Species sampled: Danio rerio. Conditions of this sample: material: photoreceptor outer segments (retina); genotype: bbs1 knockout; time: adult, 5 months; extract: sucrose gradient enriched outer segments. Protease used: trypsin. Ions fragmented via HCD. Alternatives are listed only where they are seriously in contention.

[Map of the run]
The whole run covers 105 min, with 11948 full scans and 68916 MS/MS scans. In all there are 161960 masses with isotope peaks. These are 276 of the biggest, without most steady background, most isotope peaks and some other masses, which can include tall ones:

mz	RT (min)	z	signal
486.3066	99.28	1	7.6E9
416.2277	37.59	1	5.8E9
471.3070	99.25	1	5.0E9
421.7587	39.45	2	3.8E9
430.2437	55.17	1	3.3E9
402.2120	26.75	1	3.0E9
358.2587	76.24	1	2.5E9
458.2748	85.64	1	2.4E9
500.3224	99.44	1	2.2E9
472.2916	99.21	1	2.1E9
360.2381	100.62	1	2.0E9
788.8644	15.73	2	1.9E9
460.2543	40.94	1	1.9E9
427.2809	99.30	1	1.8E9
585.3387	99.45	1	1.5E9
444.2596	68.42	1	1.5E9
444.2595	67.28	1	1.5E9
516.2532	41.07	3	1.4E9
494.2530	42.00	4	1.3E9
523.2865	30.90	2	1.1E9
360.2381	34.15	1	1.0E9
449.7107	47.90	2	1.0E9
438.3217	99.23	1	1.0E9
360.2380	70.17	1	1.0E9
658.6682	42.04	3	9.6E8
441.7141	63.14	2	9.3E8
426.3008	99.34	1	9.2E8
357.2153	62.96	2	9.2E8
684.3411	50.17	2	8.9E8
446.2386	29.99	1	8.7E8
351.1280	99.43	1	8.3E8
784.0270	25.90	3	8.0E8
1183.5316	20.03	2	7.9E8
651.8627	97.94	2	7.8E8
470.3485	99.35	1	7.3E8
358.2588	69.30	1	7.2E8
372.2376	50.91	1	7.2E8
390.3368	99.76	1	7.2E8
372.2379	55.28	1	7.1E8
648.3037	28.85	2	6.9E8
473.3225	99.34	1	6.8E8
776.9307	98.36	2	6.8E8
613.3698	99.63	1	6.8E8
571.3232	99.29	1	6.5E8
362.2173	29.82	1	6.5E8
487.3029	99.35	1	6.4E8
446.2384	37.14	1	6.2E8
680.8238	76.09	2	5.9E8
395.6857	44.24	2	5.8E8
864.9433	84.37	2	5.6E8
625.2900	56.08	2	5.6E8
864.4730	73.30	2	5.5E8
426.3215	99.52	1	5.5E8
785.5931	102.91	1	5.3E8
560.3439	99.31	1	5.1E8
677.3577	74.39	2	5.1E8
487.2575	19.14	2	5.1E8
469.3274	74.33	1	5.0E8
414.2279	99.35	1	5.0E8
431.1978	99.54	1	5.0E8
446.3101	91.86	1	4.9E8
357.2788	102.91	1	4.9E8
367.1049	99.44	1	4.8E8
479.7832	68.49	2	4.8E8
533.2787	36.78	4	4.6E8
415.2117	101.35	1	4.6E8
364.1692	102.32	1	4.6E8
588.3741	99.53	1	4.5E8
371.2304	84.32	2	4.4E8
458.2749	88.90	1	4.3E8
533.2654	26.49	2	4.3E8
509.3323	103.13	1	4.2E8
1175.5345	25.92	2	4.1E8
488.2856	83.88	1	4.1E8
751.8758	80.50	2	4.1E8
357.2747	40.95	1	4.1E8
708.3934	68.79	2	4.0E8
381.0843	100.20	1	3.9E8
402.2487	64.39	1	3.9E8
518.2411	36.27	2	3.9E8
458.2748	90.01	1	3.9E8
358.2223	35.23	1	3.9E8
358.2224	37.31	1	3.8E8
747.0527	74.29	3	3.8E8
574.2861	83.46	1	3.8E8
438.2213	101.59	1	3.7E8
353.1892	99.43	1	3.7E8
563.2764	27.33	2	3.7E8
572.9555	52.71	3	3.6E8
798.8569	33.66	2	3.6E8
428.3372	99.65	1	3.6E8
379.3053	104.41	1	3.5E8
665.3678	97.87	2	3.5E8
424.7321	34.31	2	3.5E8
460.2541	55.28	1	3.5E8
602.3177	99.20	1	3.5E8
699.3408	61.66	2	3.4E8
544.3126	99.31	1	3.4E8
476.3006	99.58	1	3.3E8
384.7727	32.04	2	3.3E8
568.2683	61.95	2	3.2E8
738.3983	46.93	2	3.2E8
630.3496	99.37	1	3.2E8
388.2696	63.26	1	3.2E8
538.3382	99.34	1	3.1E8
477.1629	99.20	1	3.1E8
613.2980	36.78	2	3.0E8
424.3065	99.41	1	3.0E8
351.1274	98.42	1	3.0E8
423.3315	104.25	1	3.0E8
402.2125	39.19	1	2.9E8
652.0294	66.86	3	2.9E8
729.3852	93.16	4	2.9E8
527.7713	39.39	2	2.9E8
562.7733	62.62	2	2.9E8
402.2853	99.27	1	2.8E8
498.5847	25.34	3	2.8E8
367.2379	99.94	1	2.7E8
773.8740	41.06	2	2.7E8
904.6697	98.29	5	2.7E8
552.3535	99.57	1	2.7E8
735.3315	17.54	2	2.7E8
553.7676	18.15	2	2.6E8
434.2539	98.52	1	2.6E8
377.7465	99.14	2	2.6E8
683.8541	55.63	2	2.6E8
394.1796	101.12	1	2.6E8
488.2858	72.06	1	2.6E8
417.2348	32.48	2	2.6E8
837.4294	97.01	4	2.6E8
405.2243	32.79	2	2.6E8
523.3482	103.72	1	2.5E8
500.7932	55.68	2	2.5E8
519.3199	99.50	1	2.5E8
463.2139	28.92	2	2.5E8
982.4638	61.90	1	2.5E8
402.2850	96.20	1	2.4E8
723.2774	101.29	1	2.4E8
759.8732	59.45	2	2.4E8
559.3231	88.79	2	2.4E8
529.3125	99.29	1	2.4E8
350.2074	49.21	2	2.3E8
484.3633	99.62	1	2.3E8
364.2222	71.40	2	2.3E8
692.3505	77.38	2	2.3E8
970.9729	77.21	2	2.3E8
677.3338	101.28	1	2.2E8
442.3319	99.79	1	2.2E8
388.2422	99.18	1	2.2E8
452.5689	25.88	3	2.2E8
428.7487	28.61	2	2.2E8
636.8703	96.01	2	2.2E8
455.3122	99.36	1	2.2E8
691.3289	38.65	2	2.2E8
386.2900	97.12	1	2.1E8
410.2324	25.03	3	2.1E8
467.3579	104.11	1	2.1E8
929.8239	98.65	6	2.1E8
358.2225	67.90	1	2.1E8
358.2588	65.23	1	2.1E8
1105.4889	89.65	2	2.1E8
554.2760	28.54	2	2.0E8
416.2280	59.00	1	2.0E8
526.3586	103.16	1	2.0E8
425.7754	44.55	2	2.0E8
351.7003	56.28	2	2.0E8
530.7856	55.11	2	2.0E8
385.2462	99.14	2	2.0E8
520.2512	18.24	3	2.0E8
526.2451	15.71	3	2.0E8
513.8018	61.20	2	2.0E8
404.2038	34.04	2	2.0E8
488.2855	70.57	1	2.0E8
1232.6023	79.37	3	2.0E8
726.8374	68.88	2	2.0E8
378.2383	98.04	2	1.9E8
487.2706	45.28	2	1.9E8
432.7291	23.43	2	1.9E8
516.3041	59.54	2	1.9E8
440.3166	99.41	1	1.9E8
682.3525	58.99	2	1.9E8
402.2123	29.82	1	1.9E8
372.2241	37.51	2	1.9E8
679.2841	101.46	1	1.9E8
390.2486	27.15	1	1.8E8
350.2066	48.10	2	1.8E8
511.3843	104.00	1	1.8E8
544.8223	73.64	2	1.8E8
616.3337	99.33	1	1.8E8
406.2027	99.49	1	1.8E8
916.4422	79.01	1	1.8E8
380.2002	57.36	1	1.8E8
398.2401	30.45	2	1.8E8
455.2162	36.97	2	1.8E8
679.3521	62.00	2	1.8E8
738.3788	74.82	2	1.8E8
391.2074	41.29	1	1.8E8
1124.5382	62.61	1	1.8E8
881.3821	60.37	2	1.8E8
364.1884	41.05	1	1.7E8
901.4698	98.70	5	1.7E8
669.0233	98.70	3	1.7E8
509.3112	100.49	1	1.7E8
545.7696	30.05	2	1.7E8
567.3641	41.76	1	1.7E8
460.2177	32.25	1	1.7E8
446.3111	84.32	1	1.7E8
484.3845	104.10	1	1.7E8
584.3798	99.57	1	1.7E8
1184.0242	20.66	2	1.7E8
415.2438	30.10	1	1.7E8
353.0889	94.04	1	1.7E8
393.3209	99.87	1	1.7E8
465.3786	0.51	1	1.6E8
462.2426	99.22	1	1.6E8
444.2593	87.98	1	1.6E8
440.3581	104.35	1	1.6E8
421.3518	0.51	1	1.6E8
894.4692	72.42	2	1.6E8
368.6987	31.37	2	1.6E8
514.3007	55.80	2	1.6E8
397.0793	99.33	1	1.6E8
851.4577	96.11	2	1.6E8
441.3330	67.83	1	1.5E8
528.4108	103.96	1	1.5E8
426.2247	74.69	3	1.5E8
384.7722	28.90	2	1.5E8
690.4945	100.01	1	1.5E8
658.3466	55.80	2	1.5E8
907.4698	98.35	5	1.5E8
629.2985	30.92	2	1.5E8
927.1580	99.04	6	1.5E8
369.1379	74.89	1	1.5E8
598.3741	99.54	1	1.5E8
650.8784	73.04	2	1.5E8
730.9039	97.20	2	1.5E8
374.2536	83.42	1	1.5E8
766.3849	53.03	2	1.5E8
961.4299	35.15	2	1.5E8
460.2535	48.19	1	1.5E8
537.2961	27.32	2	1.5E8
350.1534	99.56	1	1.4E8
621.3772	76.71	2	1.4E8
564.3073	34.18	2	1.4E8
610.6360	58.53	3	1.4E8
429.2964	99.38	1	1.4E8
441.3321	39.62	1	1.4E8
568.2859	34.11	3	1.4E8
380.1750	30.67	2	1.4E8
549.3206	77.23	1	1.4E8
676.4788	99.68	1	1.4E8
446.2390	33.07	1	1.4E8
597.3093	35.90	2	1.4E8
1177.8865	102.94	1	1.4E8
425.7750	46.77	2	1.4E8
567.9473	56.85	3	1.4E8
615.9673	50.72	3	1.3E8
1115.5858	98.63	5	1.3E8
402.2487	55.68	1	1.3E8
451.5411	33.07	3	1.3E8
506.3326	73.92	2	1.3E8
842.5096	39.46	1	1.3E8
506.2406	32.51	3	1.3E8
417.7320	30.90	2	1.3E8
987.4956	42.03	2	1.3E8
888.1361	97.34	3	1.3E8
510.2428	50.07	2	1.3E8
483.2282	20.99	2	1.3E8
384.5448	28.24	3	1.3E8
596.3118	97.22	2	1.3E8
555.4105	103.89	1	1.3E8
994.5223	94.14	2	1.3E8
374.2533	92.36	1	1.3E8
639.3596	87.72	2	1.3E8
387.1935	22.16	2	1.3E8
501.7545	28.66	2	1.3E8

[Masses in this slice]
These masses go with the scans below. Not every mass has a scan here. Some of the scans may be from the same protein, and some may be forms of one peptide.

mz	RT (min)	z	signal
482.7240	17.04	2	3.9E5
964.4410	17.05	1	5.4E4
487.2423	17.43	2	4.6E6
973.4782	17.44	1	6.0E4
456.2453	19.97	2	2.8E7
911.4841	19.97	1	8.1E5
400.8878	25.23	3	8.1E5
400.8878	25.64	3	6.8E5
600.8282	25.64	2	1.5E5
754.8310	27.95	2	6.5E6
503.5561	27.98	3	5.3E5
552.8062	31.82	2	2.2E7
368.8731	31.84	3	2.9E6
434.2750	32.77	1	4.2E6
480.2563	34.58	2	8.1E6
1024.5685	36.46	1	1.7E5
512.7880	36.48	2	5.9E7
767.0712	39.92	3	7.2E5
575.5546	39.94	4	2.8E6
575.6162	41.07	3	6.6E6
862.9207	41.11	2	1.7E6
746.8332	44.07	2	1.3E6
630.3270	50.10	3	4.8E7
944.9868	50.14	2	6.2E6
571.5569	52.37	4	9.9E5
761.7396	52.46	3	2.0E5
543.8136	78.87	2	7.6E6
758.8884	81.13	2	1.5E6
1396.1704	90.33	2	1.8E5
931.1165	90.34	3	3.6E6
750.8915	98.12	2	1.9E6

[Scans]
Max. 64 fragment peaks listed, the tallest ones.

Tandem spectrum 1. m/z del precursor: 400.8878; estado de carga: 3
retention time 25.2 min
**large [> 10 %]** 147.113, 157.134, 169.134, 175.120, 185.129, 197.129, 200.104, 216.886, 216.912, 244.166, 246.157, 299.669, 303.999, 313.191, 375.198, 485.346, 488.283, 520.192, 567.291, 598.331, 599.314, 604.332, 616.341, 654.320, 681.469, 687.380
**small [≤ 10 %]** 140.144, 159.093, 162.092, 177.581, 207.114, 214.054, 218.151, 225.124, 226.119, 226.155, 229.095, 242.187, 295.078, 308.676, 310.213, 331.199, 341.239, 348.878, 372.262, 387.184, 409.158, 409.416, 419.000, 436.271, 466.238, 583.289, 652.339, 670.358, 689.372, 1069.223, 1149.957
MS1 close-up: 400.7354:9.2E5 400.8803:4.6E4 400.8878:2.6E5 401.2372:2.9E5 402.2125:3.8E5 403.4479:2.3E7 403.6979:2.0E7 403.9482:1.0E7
Annotated peaks:
- y(1) +K, 147.113
- y(2) +P, 244.166
- y(3) +K, 372.262
- y(4) +L, 485.346
- y(6) +PV, 681.469
- y(6)²⁺, 341.239
- b(2) +M[Oxidation]M[Oxidation], 295.078
- b(4) +PQ, 520.192
- y(2)-H2O, 226.155
Peptide: M[Oxidation]M[Oxidation]PQPVLKPK
Confidence: fairly confident
Lower-ranked matches: -
From: Uncharacterized protein cngb1a isoform X2 (cngb1a, A0AB32TCB0)

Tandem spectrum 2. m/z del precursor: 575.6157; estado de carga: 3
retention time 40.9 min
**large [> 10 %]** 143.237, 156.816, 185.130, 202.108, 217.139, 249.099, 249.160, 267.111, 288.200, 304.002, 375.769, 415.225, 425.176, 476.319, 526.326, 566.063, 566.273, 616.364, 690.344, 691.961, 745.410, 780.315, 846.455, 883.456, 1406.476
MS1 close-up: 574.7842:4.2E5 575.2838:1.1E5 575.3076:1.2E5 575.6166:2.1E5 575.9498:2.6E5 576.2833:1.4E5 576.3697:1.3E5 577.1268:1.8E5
Annotated peaks:
- y(5), 616.364
- y(6) +E, 745.410
- y(7) +T, 846.455
- b(4), 425.176
- b(7) +PEE, 780.315
Peptide: GHTEPEEVTEVQEIK
Confidence: fairly confident
Lower-ranked matches: -
From: a variant or close relative of Uncharacterized protein cngb1a isoform X2 (cngb1a, A0AB32TCB0)

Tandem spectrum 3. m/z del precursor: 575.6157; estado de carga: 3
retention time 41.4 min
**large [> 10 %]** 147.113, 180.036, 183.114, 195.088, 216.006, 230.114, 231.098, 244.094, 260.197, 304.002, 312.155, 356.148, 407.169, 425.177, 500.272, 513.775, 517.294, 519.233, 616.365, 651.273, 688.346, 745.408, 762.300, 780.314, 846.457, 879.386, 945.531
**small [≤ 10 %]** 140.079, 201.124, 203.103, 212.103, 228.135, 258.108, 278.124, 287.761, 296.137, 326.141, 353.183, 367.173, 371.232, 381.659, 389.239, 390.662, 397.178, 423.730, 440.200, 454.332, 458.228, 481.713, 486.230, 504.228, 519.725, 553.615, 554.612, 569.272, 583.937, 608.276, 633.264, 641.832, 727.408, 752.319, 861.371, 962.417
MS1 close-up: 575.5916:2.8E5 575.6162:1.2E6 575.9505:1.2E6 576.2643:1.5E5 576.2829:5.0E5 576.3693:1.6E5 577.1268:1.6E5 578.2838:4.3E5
The same precursor as scan 2. Shared peaks include that scan's b(4), b(7), y(5), y(6) and y(7).
Annotated peaks:
- y(1) +K, 147.113
- y(2) +I, 260.197
- y(3) +E, 389.239
- y(4) +Q, 517.294
- y(5) +V, 616.365
- y(6) +E, 745.408
- y(7) +T, 846.457
- y(7)²⁺, 423.730
- y(8) +V, 945.531
- b(2) +GH, 195.088
- b(3) +T, 296.137
- b(4) +E, 425.177
- b(6) +PE, 651.273
- b(6)²⁺, 326.141
- b(7) +E, 780.314
- b(7)²⁺, 390.662
- b(8) +V, 879.386
- b(8)²⁺, 440.200
- y(3)-H2O, 371.232
- y(4)-NH3, 500.272
- y(6)-H2O, 727.408
- y(11)-H2O²⁺, 641.832
- b(3)-H2O, 278.124
- b(4)-H2O, 407.169
- b(5)-H2O, 504.228
- b(6)-H2O, 633.264
- b(7)-H2O, 762.300
- b(7)-H2O²⁺, 381.659
- b(8)-H2O, 861.371
- b(9)-H2O, 962.417
- b(9)-H2O²⁺, 481.713
- a(7), 752.319
- internal-VT-H2O, 183.114
- internal-VT, 201.124
- internal-TE-CO, 203.103
- internal-VQ, 228.135
- internal-QE-CO, 230.114
- internal-TE, 231.098
- internal-QE, 258.108
- internal-EPE, 356.148
- internal-TEVQ, 458.228
Peptide: GHTEPEEVTEVQEIK
Confidence: confident
Lower-ranked matches: -
From: a variant or close relative of Uncharacterized protein cngb1a isoform X2 (cngb1a, A0AB32TCB0)

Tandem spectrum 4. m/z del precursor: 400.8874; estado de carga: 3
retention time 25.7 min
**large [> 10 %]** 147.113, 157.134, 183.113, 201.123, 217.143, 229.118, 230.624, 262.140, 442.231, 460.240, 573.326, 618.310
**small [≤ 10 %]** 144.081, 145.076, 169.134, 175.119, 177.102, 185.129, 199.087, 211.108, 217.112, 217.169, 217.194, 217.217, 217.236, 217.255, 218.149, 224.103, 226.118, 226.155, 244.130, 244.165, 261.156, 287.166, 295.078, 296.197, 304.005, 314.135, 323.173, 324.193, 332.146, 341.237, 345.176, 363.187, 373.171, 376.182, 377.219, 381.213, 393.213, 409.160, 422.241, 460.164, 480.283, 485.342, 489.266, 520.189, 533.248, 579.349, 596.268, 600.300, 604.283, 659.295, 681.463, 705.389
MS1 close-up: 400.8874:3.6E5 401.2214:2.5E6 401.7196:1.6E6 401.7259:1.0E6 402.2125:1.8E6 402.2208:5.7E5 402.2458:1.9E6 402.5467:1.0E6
The same precursor as scan 1. Recurring here: scan 1's b(2), b(4), y(1), y(2), y(4), y(6) and y(6)²⁺.
Annotated peaks:
- y(1) +K, 147.113
- y(2) +P, 244.165
- y(4) +LK, 485.342
- y(6) +PV, 681.463
- y(6)²⁺, 341.237
- b(2) +M[Oxidation]M[Oxidation], 295.078
- b(4) +PQ, 520.189
- y(2)-H2O, 226.155
Peptide: M[Oxidation]M[Oxidation]PQPVLKPK
Confidence: fairly confident
Lower-ranked matches: -
From: Uncharacterized protein cngb1a isoform X2 (cngb1a, A0AB32TCB0)

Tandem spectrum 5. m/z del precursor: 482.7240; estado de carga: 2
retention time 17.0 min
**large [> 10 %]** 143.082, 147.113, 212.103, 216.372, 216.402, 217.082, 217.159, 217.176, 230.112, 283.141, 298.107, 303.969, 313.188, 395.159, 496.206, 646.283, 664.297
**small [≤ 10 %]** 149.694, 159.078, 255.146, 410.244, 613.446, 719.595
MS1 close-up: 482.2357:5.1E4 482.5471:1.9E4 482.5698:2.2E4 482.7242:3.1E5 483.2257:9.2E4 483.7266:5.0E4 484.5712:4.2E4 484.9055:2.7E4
Annotated peaks:
- y(1) +K, 147.113
- y(2) +C[Trioxidation], 298.107
- y(3) +P, 395.159
- y(4) +T, 496.206
- y(6) +PA, 664.297
- b(2) +AA, 143.082
- b(3) +S, 230.112
- y(6)-H2O, 646.283
- b(3)-H2O, 212.103
- b(4)-H2O, 283.141
- internal-AS, 159.078
Peptide: AASAPATPC[Trioxidation]K
Confidence: fairly confident
Lower-ranked matches: -
From: Uncharacterized protein cngb1a isoform X2 (cngb1a, A0AB32TCB0)

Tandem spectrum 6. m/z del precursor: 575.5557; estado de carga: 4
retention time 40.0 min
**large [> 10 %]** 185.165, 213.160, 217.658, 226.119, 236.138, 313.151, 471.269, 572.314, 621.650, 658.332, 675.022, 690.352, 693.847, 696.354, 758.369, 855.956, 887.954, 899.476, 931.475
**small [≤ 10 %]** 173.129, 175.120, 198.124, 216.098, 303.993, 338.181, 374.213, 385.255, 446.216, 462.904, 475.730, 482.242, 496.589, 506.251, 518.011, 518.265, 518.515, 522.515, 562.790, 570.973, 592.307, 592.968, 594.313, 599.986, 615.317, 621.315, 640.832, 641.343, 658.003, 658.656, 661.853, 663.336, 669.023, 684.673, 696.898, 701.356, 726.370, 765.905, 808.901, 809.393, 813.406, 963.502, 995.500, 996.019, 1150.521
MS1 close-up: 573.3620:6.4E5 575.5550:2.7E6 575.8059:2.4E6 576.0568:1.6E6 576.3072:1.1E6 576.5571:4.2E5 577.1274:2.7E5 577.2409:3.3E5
Annotated peaks:
- y(1) +R, 175.120
- y(3) +AQ, 374.213
- y(4) +P, 471.269
- y(4)²⁺, 236.138
- y(5) +T, 572.314
- y(6) +E, 701.356
- y(11)²⁺, 562.790
- y(12)²⁺ +R, 640.832
- y(14)²⁺ +HL, 765.905
- y(16)²⁺ +PM[Oxidation], 887.954
- y(16)³⁺, 592.307
- y(17)²⁺ +S, 931.475
- y(17)³⁺, 621.315
- y(18)²⁺ +Q, 995.500
- y(19)³⁺ +P, 696.354
- y(19)⁴⁺, 522.515
- b(2) +VI, 213.160
- b(18)²⁺, 963.502
- y(16)-CH4SO²⁺, 855.956
- y(17)-CH4SO²⁺, 899.476
- a(2), 185.165
- internal-PQ-CO, 198.124
- internal-QS, 216.098
- internal-PQ, 226.119
- internal-PQS, 313.151
- y(17)³⁺ M+1, 621.650
Peptide: VIPQSPM[Oxidation]HLRPPSAAETPAQR
Confidence: confident
Lower-ranked matches: -
From: Uncharacterized protein cngb1a isoform X2 (cngb1a, A0AB32TCB0)

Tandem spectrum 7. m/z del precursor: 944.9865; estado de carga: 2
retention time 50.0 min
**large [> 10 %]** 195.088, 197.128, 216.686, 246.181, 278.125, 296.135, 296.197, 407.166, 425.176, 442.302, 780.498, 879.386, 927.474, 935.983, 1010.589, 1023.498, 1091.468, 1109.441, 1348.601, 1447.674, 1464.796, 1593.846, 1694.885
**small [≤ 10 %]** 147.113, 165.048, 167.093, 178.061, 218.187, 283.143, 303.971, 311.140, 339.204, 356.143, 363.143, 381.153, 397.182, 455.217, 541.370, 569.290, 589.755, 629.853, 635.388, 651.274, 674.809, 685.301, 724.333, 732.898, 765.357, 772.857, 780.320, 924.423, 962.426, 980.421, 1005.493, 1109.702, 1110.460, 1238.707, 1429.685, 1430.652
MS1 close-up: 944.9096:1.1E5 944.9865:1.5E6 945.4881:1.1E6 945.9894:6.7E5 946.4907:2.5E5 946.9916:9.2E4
Annotated peaks:
- y(1) +K, 147.113
- y(2) +V, 246.181
- y(4) +PV, 442.302
- y(5) +V, 541.370
- y(8) +PAA, 780.498
- y(10) +TE, 1010.589
- y(12) +EV, 1238.707
- y(14) +PE, 1464.796
- y(14)²⁺, 732.898
- y(15) +E, 1593.846
- y(16) +T, 1694.885
- b(2) +GH, 195.088
- b(3) +T, 296.135
- b(4) +E, 425.176
- b(6) +PE, 651.274
- b(7) +E, 780.320
- b(8) +V, 879.386
- b(9) +T, 980.421
- b(13), 1348.601
- b(13)²⁺, 674.809
- b(14) +V, 1447.674
- b(14)²⁺, 724.333
- b(15)²⁺ +P, 772.857
- b(3)-H2O, 278.125
- b(4)-H2O, 407.166
- b(9)-H2O, 962.426
- b(10)-H2O, 1091.468
- a(2), 167.093
- a(4), 397.182
- precursor-H2O²⁺, 935.983
- internal-VP, 197.128
- internal-VPV, 296.197
- internal-PAAV, 339.204
- internal-EPE, 356.143
- internal-PEEV, 455.217
- internal-PEEVTE, 685.301
Peptide: GHTEPEEVTEPAAVPVVK
Confidence: confident
Lower-ranked matches: -
From: Uncharacterized protein cngb1a isoform X2 (cngb1a, A0AB32TCB0)

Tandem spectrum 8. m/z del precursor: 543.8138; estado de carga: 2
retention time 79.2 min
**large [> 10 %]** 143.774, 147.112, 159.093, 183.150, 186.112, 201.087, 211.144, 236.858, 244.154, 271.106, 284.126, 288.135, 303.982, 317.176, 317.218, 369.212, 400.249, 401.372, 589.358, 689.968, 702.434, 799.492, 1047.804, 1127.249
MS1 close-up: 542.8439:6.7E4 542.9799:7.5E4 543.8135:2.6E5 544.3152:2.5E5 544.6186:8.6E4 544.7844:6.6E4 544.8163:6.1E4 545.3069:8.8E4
Annotated peaks:
- y(1) +K, 147.112
- y(5), 589.358
- y(6) +L, 702.434
- y(7) +P, 799.492
- y(7)²⁺, 400.249
- b(2) +WT, 288.135
- imm. W, 159.093
Peptide: WTPLIESIK
Confidence: confident
Lower-ranked matches: -
From: Uncharacterized protein cngb1a isoform X2 (cngb1a, A0AB32TCB0)

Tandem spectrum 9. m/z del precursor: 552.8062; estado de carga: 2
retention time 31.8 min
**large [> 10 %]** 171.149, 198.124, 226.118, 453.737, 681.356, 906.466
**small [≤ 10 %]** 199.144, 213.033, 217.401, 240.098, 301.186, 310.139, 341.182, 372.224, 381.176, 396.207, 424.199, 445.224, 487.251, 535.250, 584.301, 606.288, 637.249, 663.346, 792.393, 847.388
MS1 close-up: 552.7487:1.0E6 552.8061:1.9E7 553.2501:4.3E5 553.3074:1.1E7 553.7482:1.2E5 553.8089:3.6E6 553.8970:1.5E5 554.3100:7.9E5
Annotated peaks:
- y(3) +PGK, 301.186
- y(4) +A, 372.224
- y(5) +D, 487.251
- y(6) +P, 584.301
- y(7) +P, 681.356
- y(7)²⁺, 341.182
- y(9) +PQ, 906.466
- y(9)²⁺, 453.737
- b(2) +VV, 199.144
- y(7)-H2O, 663.346
- y(8)-NH3, 792.393
- y(8)-H2O²⁺, 396.207
- y(9)-NH3²⁺, 445.224
- a(2), 171.149
- internal-PQ-CO, 198.124
- internal-PQ, 226.118
- internal-PPD, 310.139
- internal-PPDA, 381.176
- internal-PQPPD, 535.250
- internal-PQPPDA, 606.288
Peptide: VVPQPPDAPGK
Confidence: confident
Lower-ranked matches: -
From: Uncharacterized protein cngb1a isoform X2 (cngb1a, A0AB32TCB0)

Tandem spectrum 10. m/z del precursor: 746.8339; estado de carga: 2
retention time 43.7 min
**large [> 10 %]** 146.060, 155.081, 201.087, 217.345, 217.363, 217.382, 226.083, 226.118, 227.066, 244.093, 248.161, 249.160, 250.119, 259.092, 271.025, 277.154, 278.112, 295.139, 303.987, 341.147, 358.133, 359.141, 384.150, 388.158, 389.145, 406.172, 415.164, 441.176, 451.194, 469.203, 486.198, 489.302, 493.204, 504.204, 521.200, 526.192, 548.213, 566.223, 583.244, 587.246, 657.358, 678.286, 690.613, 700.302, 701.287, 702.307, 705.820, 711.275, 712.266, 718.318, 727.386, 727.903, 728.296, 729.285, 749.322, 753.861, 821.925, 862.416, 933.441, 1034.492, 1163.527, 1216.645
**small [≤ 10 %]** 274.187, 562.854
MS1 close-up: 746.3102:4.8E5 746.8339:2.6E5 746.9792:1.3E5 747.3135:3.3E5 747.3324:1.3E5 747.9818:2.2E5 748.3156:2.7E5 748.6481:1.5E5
Annotated peaks:
- y(5), 678.286
- y(6) +A, 749.322
- y(8) +AI, 933.441
- y(9) +T, 1034.492
- y(10) +E, 1163.527
- b(2) +EA, 201.087
Peptide: EAEETAIANMEER
Confidence: fairly confident
Lower-ranked matches: -
From: Uncharacterized protein cngb1a isoform X2 (cngb1a, A0AB32TCB0)

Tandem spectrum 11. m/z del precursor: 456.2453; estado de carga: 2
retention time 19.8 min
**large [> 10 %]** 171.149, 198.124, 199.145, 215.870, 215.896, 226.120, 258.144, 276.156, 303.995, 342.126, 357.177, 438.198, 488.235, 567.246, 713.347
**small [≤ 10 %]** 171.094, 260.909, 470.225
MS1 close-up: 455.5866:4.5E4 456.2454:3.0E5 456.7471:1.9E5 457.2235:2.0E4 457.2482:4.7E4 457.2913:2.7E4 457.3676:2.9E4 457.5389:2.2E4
Annotated peaks:
- y(2) +EK, 276.156
- y(4) +PD, 488.235
- y(6) +PQ, 713.347
- y(6)²⁺, 357.177
- b(2) +VV, 199.145
- y(2)-H2O, 258.144
- y(4)-H2O, 470.225
- a(2), 171.149
- internal-PQ-CO, 198.124
- internal-PQ, 226.120
- internal-PQPD, 438.198
Peptide: VVPQPDEK
Confidence: fairly confident
Lower-ranked matches: -
From: Uncharacterized protein cngb1a isoform X2 (cngb1a, A0AB32TCB0)

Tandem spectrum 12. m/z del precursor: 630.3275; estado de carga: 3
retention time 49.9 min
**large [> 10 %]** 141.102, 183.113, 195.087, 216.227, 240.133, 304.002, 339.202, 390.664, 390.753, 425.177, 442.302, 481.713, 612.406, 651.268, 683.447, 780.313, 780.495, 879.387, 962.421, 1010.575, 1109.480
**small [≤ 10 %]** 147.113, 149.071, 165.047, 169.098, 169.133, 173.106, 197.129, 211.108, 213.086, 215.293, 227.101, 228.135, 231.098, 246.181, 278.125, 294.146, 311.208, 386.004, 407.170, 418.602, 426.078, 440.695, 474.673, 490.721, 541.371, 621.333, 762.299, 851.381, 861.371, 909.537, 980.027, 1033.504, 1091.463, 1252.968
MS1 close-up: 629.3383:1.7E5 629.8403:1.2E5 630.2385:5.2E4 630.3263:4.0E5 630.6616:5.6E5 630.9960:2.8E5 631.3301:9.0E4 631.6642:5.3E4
Same neutral mass as scan 7, in a different charge state and at about the same time. The peaks in common include scan 7's b(7), b(8), y(1), y(2), y(4), y(5), y(8) and y(10).
Annotated peaks:
- y(1) +K, 147.113
- y(2) +V, 246.181
- y(4) +PV, 442.302
- y(5) +V, 541.371
- y(6) +A, 612.406
- y(7) +A, 683.447
- y(8) +P, 780.495
- y(8)²⁺, 390.753
- y(9) +E, 909.537
- y(10) +T, 1010.575
- b(2) +GH, 195.087
- b(4) +TE, 425.177
- b(6) +PE, 651.268
- b(7) +E, 780.313
- b(7)²⁺, 390.664
- b(8) +V, 879.387
- b(9)²⁺ +T, 490.721
- b(10) +E, 1109.480
- b(3)-H2O, 278.125
- b(4)-H2O, 407.170
- b(7)-H2O, 762.299
- b(8)-H2O, 861.371
- b(9)-H2O, 962.421
- b(9)-H2O²⁺, 481.713
- b(10)-H2O, 1091.463
- internal-PA-CO, 141.102
- internal-PA, 169.098
- internal-VP-CO, 169.133
- internal-VP, 197.129
- internal-TE-H2O, 213.086
- internal-EP, 227.101
- internal-TE, 231.098
- internal-PAA, 240.133
- internal-PAAV, 339.202
Peptide: GHTEPEEVTEPAAVPVVK
Confidence: confident
Lower-ranked matches: -
From: Uncharacterized protein cngb1a isoform X2 (cngb1a, A0AB32TCB0)

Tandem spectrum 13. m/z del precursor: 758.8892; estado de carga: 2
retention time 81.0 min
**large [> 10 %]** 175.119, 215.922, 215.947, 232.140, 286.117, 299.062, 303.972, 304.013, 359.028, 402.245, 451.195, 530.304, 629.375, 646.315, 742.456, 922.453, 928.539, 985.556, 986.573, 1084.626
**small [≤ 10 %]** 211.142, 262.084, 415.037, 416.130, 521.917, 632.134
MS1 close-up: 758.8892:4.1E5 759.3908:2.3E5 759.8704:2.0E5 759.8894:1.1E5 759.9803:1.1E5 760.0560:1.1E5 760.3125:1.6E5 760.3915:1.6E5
Annotated peaks:
- y(1) +R, 175.119
- y(2) +G, 232.140
- y(4) +GL, 402.245
- y(5) +Q, 530.304
- y(6) +V, 629.375
- y(7) +I, 742.456
- y(8) +W, 928.539
- y(9) +G, 985.556
- y(10) +V, 1084.626
- b(3) +GNN, 286.117
- internal-NM[Oxidation], 262.084
Peptide: GNNM[Oxidation]VGWIVQGLGR
Confidence: confident
Lower-ranked matches: -
From: Uncharacterized protein cngb1a isoform X2 (cngb1a, A0AB32TCB0)

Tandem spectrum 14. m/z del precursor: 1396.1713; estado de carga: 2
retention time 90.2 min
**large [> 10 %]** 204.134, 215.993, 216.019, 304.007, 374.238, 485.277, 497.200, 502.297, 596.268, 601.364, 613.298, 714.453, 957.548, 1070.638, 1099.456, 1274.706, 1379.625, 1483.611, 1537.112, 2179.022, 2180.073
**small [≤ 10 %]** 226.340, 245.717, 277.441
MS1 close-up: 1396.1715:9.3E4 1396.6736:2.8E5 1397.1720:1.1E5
Annotated peaks:
- y(2) +GK, 204.134
- y(4) +GL, 374.238
- y(5) +Q, 502.297
- y(6) +V, 601.364
- y(7) +I, 714.453
- y(9) +GW, 957.548
- y(10) +I, 1070.638
- y(12) +GM[Oxidation], 1274.706
- y(21), 2179.022
- b(6), 613.298
- y(5)-NH3, 485.277
- b(5)-NH3, 497.200
- b(6)-NH3, 596.268
- b(11)-NH3, 1099.456
Peptide: QEANAVSNSNTSDQAGM[Oxidation]IGWIVQGLGK
Confidence: fairly confident
Lower-ranked matches: -
From: Uncharacterized protein cngb1a isoform X2 (cngb1a, A0AB32TCB0)

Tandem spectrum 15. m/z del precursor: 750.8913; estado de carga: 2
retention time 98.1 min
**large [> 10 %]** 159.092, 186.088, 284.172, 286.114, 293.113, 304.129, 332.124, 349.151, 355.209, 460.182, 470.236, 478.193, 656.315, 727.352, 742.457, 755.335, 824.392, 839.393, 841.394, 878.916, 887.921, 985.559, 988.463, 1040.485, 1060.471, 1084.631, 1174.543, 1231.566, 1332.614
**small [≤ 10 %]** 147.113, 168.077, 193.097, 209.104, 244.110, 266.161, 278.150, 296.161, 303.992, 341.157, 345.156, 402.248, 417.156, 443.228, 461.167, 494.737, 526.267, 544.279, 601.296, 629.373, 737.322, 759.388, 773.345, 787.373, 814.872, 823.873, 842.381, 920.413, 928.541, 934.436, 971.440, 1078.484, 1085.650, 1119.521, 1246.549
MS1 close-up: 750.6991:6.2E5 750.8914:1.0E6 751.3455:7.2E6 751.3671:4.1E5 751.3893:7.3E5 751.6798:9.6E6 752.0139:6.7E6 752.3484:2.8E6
Compared with scan 13, the neutral mass is about 16.00 Da lighter. Recurring here: scan 13's b(3), y(4), y(6), y(7), y(8), y(9) and y(10).
Annotated peaks:
- y(4), 402.248
- y(6) +VQ, 629.373
- y(7) +I, 742.457
- y(8) +W, 928.541
- y(9) +G, 985.559
- y(10) +V, 1084.631
- b(3) +GNN, 286.114
- b(4) +M, 417.156
- imm. W, 159.092
Peptide: GNNMVGWIVQGLGR
Confidence: confident
Lower-ranked matches: -
From: Uncharacterized protein cngb1a isoform X2 (cngb1a, A0AB32TCB0)

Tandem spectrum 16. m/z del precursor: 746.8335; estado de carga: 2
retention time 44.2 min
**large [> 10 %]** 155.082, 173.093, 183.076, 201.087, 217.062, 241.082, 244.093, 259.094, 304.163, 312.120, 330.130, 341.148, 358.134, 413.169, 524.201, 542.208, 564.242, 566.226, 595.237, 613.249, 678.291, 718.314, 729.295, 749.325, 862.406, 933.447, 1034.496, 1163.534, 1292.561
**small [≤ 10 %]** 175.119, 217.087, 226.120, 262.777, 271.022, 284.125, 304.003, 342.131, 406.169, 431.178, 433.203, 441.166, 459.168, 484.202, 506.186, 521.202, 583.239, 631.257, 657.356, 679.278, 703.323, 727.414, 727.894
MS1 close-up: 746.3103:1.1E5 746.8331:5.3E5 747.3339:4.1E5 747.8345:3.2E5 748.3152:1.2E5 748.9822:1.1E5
The same precursor as scan 10. Shared peaks include that scan's b(2), y(5), y(6), y(8), y(9) and y(10).
Annotated peaks:
- y(1) +R, 175.119
- y(2) +E, 304.163
- y(3) +E, 433.203
- y(4) +M, 564.242
- y(5) +N, 678.291
- y(6) +A, 749.325
- y(7) +I, 862.406
- y(8) +A, 933.447
- y(9) +T, 1034.496
- y(10) +E, 1163.534
- y(11) +E, 1292.561
- b(2) +EA, 201.087
- b(3) +E, 330.130
- b(4) +E, 459.168
- b(6) +TA, 631.257
- b(2)-H2O, 183.076
- b(3)-H2O, 312.120
- b(4)-H2O, 441.166
- b(5)-H2O, 542.208
- b(6)-H2O, 613.249
- a(2), 173.093
- a(4), 431.178
- internal-EE-H2O, 241.082
- internal-EE, 259.094
Peptide: EAEETAIANMEER
Confidence: confident
Lower-ranked matches: -
From: Uncharacterized protein cngb1a isoform X2 (cngb1a, A0AB32TCB0)

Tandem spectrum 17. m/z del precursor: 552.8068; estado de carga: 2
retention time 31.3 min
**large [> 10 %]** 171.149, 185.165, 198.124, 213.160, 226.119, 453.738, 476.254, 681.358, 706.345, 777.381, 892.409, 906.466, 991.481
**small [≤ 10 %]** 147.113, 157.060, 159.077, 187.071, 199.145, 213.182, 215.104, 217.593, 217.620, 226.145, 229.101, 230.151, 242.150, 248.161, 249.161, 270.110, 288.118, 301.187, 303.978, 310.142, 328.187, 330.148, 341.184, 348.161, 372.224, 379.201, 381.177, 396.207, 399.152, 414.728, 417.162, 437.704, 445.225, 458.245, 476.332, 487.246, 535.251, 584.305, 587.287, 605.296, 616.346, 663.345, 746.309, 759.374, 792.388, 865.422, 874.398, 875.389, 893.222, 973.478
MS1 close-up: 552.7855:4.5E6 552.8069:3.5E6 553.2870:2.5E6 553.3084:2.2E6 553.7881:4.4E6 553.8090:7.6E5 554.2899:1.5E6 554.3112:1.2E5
Same precursor as scan 9. The peaks in common include that scan's b(2), y(3), y(4), y(6), y(7), y(7)²⁺, y(9) and y(9)²⁺.
Annotated peaks:
- y(1) +K, 147.113
- y(3) +PG, 301.187
- y(4) +A, 372.224
- y(6) +PD, 584.305
- y(7) +P, 681.358
- y(7)²⁺, 341.184
- y(9) +PQ, 906.466
- y(9)²⁺, 453.738
- b(2) +VV, 199.145
- y(7)-H2O, 663.345
- y(8)-NH3, 792.388
- y(8)-H2O²⁺, 396.207
- y(9)-NH3²⁺, 445.225
- a(2), 171.149
- internal-APG, 226.119
- internal-PPD, 310.142
- internal-PPDA, 381.177
- internal-PQPPD, 535.251
Peptide: VVPQPPDAPGK
Confidence: confident
Lower-ranked matches: -
From: Uncharacterized protein cngb1a isoform X2 (cngb1a, A0AB32TCB0)

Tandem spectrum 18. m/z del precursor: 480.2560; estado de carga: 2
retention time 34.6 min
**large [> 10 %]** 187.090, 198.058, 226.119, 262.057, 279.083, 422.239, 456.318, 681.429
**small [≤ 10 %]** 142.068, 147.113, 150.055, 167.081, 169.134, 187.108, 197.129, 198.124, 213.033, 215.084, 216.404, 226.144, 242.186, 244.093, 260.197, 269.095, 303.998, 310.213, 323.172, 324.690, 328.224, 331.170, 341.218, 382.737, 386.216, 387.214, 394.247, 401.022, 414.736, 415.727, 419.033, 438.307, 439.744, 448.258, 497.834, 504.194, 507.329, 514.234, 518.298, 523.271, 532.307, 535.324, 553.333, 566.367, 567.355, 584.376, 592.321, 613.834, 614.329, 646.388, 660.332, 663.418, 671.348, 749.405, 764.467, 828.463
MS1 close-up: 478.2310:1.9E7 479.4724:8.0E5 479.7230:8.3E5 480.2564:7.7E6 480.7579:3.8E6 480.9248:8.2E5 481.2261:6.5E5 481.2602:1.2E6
Annotated peaks:
- y(1) +K, 147.113
- y(2) +L, 260.197
- y(4) +PV, 456.318
- y(5) +Q, 584.376
- y(6) +P, 681.429
- y(6)²⁺, 341.218
- y(7) +M[Oxidation], 828.463
- y(7)²⁺, 414.736
- b(2) +MM[Oxidation], 279.083
- b(4) +PQ, 504.194
- y(2)-H2O, 242.186
- y(4)-H2O, 438.307
- y(5)-NH3, 567.355
- y(7)-CH4SO, 764.467
- y(7)-CH4SO²⁺, 382.737
- b(2)-CH4SO, 215.084
- b(7)-CH4SO, 749.405
- precursor-CH4SO²⁺, 448.258
- internal-PV-CO, 169.134
- internal-PV, 197.129
- internal-PQ-CO, 198.124
- internal-PQ, 226.119
- internal-PVL, 310.213
- internal-PQP, 323.172
- internal-PQPV, 422.239
- internal-PQPVL, 535.324
Peptide: MM[Oxidation]PQPVLK
Confidence: confident
Lower-ranked matches: -
From: Uncharacterized protein cngb1a isoform X2 (cngb1a, A0AB32TCB0)

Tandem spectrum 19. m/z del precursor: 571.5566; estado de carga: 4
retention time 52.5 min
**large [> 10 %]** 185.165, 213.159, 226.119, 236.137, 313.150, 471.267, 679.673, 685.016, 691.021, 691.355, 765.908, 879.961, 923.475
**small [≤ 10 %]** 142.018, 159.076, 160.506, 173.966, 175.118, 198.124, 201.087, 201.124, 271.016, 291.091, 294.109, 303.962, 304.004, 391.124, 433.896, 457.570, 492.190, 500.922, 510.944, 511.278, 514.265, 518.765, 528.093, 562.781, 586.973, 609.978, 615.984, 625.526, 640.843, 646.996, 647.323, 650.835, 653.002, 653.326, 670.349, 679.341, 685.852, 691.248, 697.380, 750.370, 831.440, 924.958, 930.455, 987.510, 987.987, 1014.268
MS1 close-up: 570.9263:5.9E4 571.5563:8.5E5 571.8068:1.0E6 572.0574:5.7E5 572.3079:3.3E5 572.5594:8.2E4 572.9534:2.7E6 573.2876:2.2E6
Compared with scan 6, this peptide measures about 16.00 Da lighter. The peaks in common include that scan's b(2), y(1), y(4), y(4)²⁺, y(11)²⁺, y(12)²⁺ and y(14)²⁺. Shifted by that mass, divided by the ion's charge: that scan's y(16)²⁺ to 879.961, y(16)³⁺ to 586.973, y(17)²⁺ to 923.475, y(17)³⁺ to 615.984, y(18)²⁺ to 987.510.
Annotated peaks:
- y(1) +R, 175.118
- y(4) +PAQ, 471.267
- y(4)²⁺, 236.137
- y(9), 930.455
- y(10)²⁺ +P, 514.265
- y(11)²⁺ +P, 562.781
- y(12)²⁺ +R, 640.843
- y(13)²⁺ +L, 697.380
- y(14)²⁺ +H, 765.908
- y(14)³⁺, 510.944
- y(15)²⁺ +M, 831.440
- y(16)²⁺ +P, 879.961
- y(16)³⁺, 586.973
- y(17)²⁺ +S, 923.475
- y(17)³⁺, 615.984
- y(18)²⁺ +Q, 987.510
- y(19)³⁺ +P, 691.021
- b(2) +VI, 213.159
- a(2), 185.165
- internal-SA, 159.076
- internal-PQ-CO, 198.124
- internal-AE, 201.087
- internal-PQ, 226.119
- internal-PQS, 313.150
- y(14)³⁺ M+1, 511.278
- y(19)³⁺ M+1, 691.355
Peptide: VIPQSPMHLRPPSAAETPAQR
Confidence: confident
Lower-ranked matches: -
From: Uncharacterized protein cngb1a isoform X2 (cngb1a, A0AB32TCB0)

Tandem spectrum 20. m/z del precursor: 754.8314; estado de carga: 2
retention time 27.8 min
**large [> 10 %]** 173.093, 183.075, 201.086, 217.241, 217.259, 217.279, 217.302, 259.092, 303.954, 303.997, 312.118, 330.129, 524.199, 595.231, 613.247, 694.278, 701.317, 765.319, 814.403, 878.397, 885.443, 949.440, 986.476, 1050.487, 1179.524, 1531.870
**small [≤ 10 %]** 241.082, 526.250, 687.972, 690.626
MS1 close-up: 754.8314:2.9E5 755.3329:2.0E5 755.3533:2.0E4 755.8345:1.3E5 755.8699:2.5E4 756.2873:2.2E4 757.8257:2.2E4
Relative to scan 10, this peptide measures about 16.00 Da heavier. Recurring here: scan 10's b(2). Shifted by that mass: scan 10's y(5) to 694.278, y(6) to 765.319, y(8) to 949.440, y(9) to 1050.487, y(10) to 1179.524.
Annotated peaks:
- y(5), 694.278
- y(6) +A, 765.319
- y(7) +I, 878.397
- y(8) +A, 949.440
- y(9) +T, 1050.487
- y(10) +E, 1179.524
- b(2) +EA, 201.086
- b(3) +E, 330.129
- y(6)-CH4SO, 701.317
- y(7)-CH4SO, 814.403
- y(8)-CH4SO, 885.443
- b(2)-H2O, 183.075
- b(3)-H2O, 312.118
- b(6)-H2O, 613.247
- a(2), 173.093
- internal-EE-H2O, 241.082
- internal-EE, 259.092
Peptide: EAEETAIANM[Oxidation]EER
Confidence: confident
Lower-ranked matches: -
From: Uncharacterized protein cngb1a isoform X2 (cngb1a, A0AB32TCB0)

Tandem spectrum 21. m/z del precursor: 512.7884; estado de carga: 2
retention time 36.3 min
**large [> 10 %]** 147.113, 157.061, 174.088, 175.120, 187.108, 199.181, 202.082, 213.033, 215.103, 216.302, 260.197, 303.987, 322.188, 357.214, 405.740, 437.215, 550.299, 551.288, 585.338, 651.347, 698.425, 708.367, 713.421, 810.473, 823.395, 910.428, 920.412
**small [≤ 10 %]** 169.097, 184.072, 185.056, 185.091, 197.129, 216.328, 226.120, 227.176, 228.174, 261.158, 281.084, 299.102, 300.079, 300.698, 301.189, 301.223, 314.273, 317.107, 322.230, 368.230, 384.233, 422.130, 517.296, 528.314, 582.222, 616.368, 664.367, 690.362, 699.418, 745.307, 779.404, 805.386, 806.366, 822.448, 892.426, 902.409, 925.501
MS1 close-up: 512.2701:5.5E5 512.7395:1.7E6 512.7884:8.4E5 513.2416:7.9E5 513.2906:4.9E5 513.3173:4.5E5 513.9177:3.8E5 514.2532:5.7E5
Annotated peaks:
- y(1) +K, 147.113
- y(2) +I, 260.197
- y(4) +QE, 517.296
- y(5) +V, 616.368
- y(6) +P, 713.421
- y(6)²⁺, 357.214
- y(7) +P, 810.473
- y(7)²⁺, 405.740
- y(8) +D, 925.501
- b(2) +VD, 215.103
- a(2), 187.108
- internal-PPVQEI, 664.367
Peptide: VDPPVQEIK
Confidence: confident
Lower-ranked matches: -
From: Uncharacterized protein cngb1a isoform X2 (cngb1a, A0AB32TCB0)

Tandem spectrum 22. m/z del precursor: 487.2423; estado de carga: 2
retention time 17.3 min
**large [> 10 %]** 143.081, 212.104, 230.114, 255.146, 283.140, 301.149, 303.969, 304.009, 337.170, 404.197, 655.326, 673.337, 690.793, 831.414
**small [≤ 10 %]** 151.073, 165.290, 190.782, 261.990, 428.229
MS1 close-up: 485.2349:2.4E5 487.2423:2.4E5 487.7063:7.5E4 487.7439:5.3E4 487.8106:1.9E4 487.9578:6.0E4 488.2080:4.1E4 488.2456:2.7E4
Compared with scan 5, this peptide measures about 9.04 Da heavier. The peaks in common include that scan's b(2) and b(3). Moved by the same mass: scan 5's y(3) to 404.197, y(6) to 673.337.
Annotated peaks:
- y(3) +PC[Carbamidomethyl]K, 404.197
- y(6) +PAT, 673.337
- y(6)²⁺, 337.170
- y(8) +SA, 831.414
- b(2) +AA, 143.081
- b(3) +S, 230.114
- b(4) +A, 301.149
- y(6)-H2O, 655.326
- b(3)-H2O, 212.104
- b(4)-H2O, 283.140
Peptide: AASAPATPC[Carbamidomethyl]K
Confidence: fairly confident
Lower-ranked matches: -
From: Uncharacterized protein cngb1a isoform X2 (cngb1a, A0AB32TCB0)

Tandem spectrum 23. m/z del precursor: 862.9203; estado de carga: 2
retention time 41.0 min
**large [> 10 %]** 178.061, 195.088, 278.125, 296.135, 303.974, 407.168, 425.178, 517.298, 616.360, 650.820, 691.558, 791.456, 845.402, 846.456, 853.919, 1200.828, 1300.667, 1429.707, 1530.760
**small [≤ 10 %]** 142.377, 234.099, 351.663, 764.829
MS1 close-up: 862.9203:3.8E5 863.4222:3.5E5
Same neutral mass as scan 2, in a different charge state and at about the same time. Recurring here: scan 2's b(4), y(5) and y(7).
Annotated peaks:
- y(4), 517.298
- y(5) +V, 616.360
- y(7) +TE, 846.456
- y(11), 1300.667
- y(12) +E, 1429.707
- y(13) +T, 1530.760
- b(2) +GH, 195.088
- b(3) +T, 296.135
- b(4) +E, 425.178
- b(3)-H2O, 278.125
- b(4)-H2O, 407.168
- precursor-H2O²⁺, 853.919
Peptide: GHTEPEEVTEVQEIK
Confidence: fairly confident
Lower-ranked matches: -
From: a variant or close relative of Uncharacterized protein cngb1a isoform X2 (cngb1a, A0AB32TCB0)

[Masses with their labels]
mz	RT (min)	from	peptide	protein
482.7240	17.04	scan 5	AASAPATPC[Trioxidation]K	cngb1a
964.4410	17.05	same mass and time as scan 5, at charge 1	AASAPATPC[Trioxidation]K	cngb1a
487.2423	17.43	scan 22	AASAPATPC[Carbamidomethyl]K	cngb1a
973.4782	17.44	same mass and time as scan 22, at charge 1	AASAPATPC[Carbamidomethyl]K	cngb1a
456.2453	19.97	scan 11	VVPQPDEK	cngb1a
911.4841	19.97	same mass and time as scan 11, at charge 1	VVPQPDEK	cngb1a
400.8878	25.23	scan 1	M[Oxidation]M[Oxidation]PQPVLKPK	cngb1a
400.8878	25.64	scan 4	M[Oxidation]M[Oxidation]PQPVLKPK	cngb1a
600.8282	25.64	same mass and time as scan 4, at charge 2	M[Oxidation]M[Oxidation]PQPVLKPK	cngb1a
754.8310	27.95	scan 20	EAEETAIANM[Oxidation]EER	cngb1a
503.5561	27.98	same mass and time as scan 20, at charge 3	EAEETAIANM[Oxidation]EER	cngb1a
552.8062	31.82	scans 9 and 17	VVPQPPDAPGK	cngb1a
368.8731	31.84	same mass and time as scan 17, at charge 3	VVPQPPDAPGK	cngb1a
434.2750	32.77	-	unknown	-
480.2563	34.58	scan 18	MM[Oxidation]PQPVLK	cngb1a
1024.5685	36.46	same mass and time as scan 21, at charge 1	VDPPVQEIK	cngb1a
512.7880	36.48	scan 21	VDPPVQEIK	cngb1a
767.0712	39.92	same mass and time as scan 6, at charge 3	VIPQSPM[Oxidation]HLRPPSAAETPAQR	cngb1a
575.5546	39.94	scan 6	VIPQSPM[Oxidation]HLRPPSAAETPAQR	cngb1a
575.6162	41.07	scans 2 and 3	GHTEPEEVTEVQEIK	a variant or close relative of cngb1a
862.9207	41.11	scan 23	GHTEPEEVTEVQEIK	a variant or close relative of cngb1a
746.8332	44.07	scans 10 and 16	EAEETAIANMEER	cngb1a
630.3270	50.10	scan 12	GHTEPEEVTEPAAVPVVK	cngb1a
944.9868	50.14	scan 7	GHTEPEEVTEPAAVPVVK	cngb1a
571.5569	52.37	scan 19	VIPQSPMHLRPPSAAETPAQR	cngb1a
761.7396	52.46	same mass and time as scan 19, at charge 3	VIPQSPMHLRPPSAAETPAQR	cngb1a
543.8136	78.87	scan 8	WTPLIESIK	cngb1a
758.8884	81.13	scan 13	GNNM[Oxidation]VGWIVQGLGR	cngb1a
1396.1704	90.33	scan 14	QEANAVSNSNTSDQAGM[Oxidation]IGWIVQGLGK	cngb1a
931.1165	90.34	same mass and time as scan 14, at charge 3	QEANAVSNSNTSDQAGM[Oxidation]IGWIVQGLGK	cngb1a
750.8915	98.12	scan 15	GNNMVGWIVQGLGR	cngb1a

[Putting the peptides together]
- Scans 1, 2, 3, 4, 5, 6, 7, 8, 9, 10, 11, 12, 13, 14, 15, 16, 17, 18, 19, 20, 21, 22 and 23: 13 peptides of Uncharacterized protein cngb1a isoform X2 (cngb1a, A0AB32TCB0) or of its close relatives.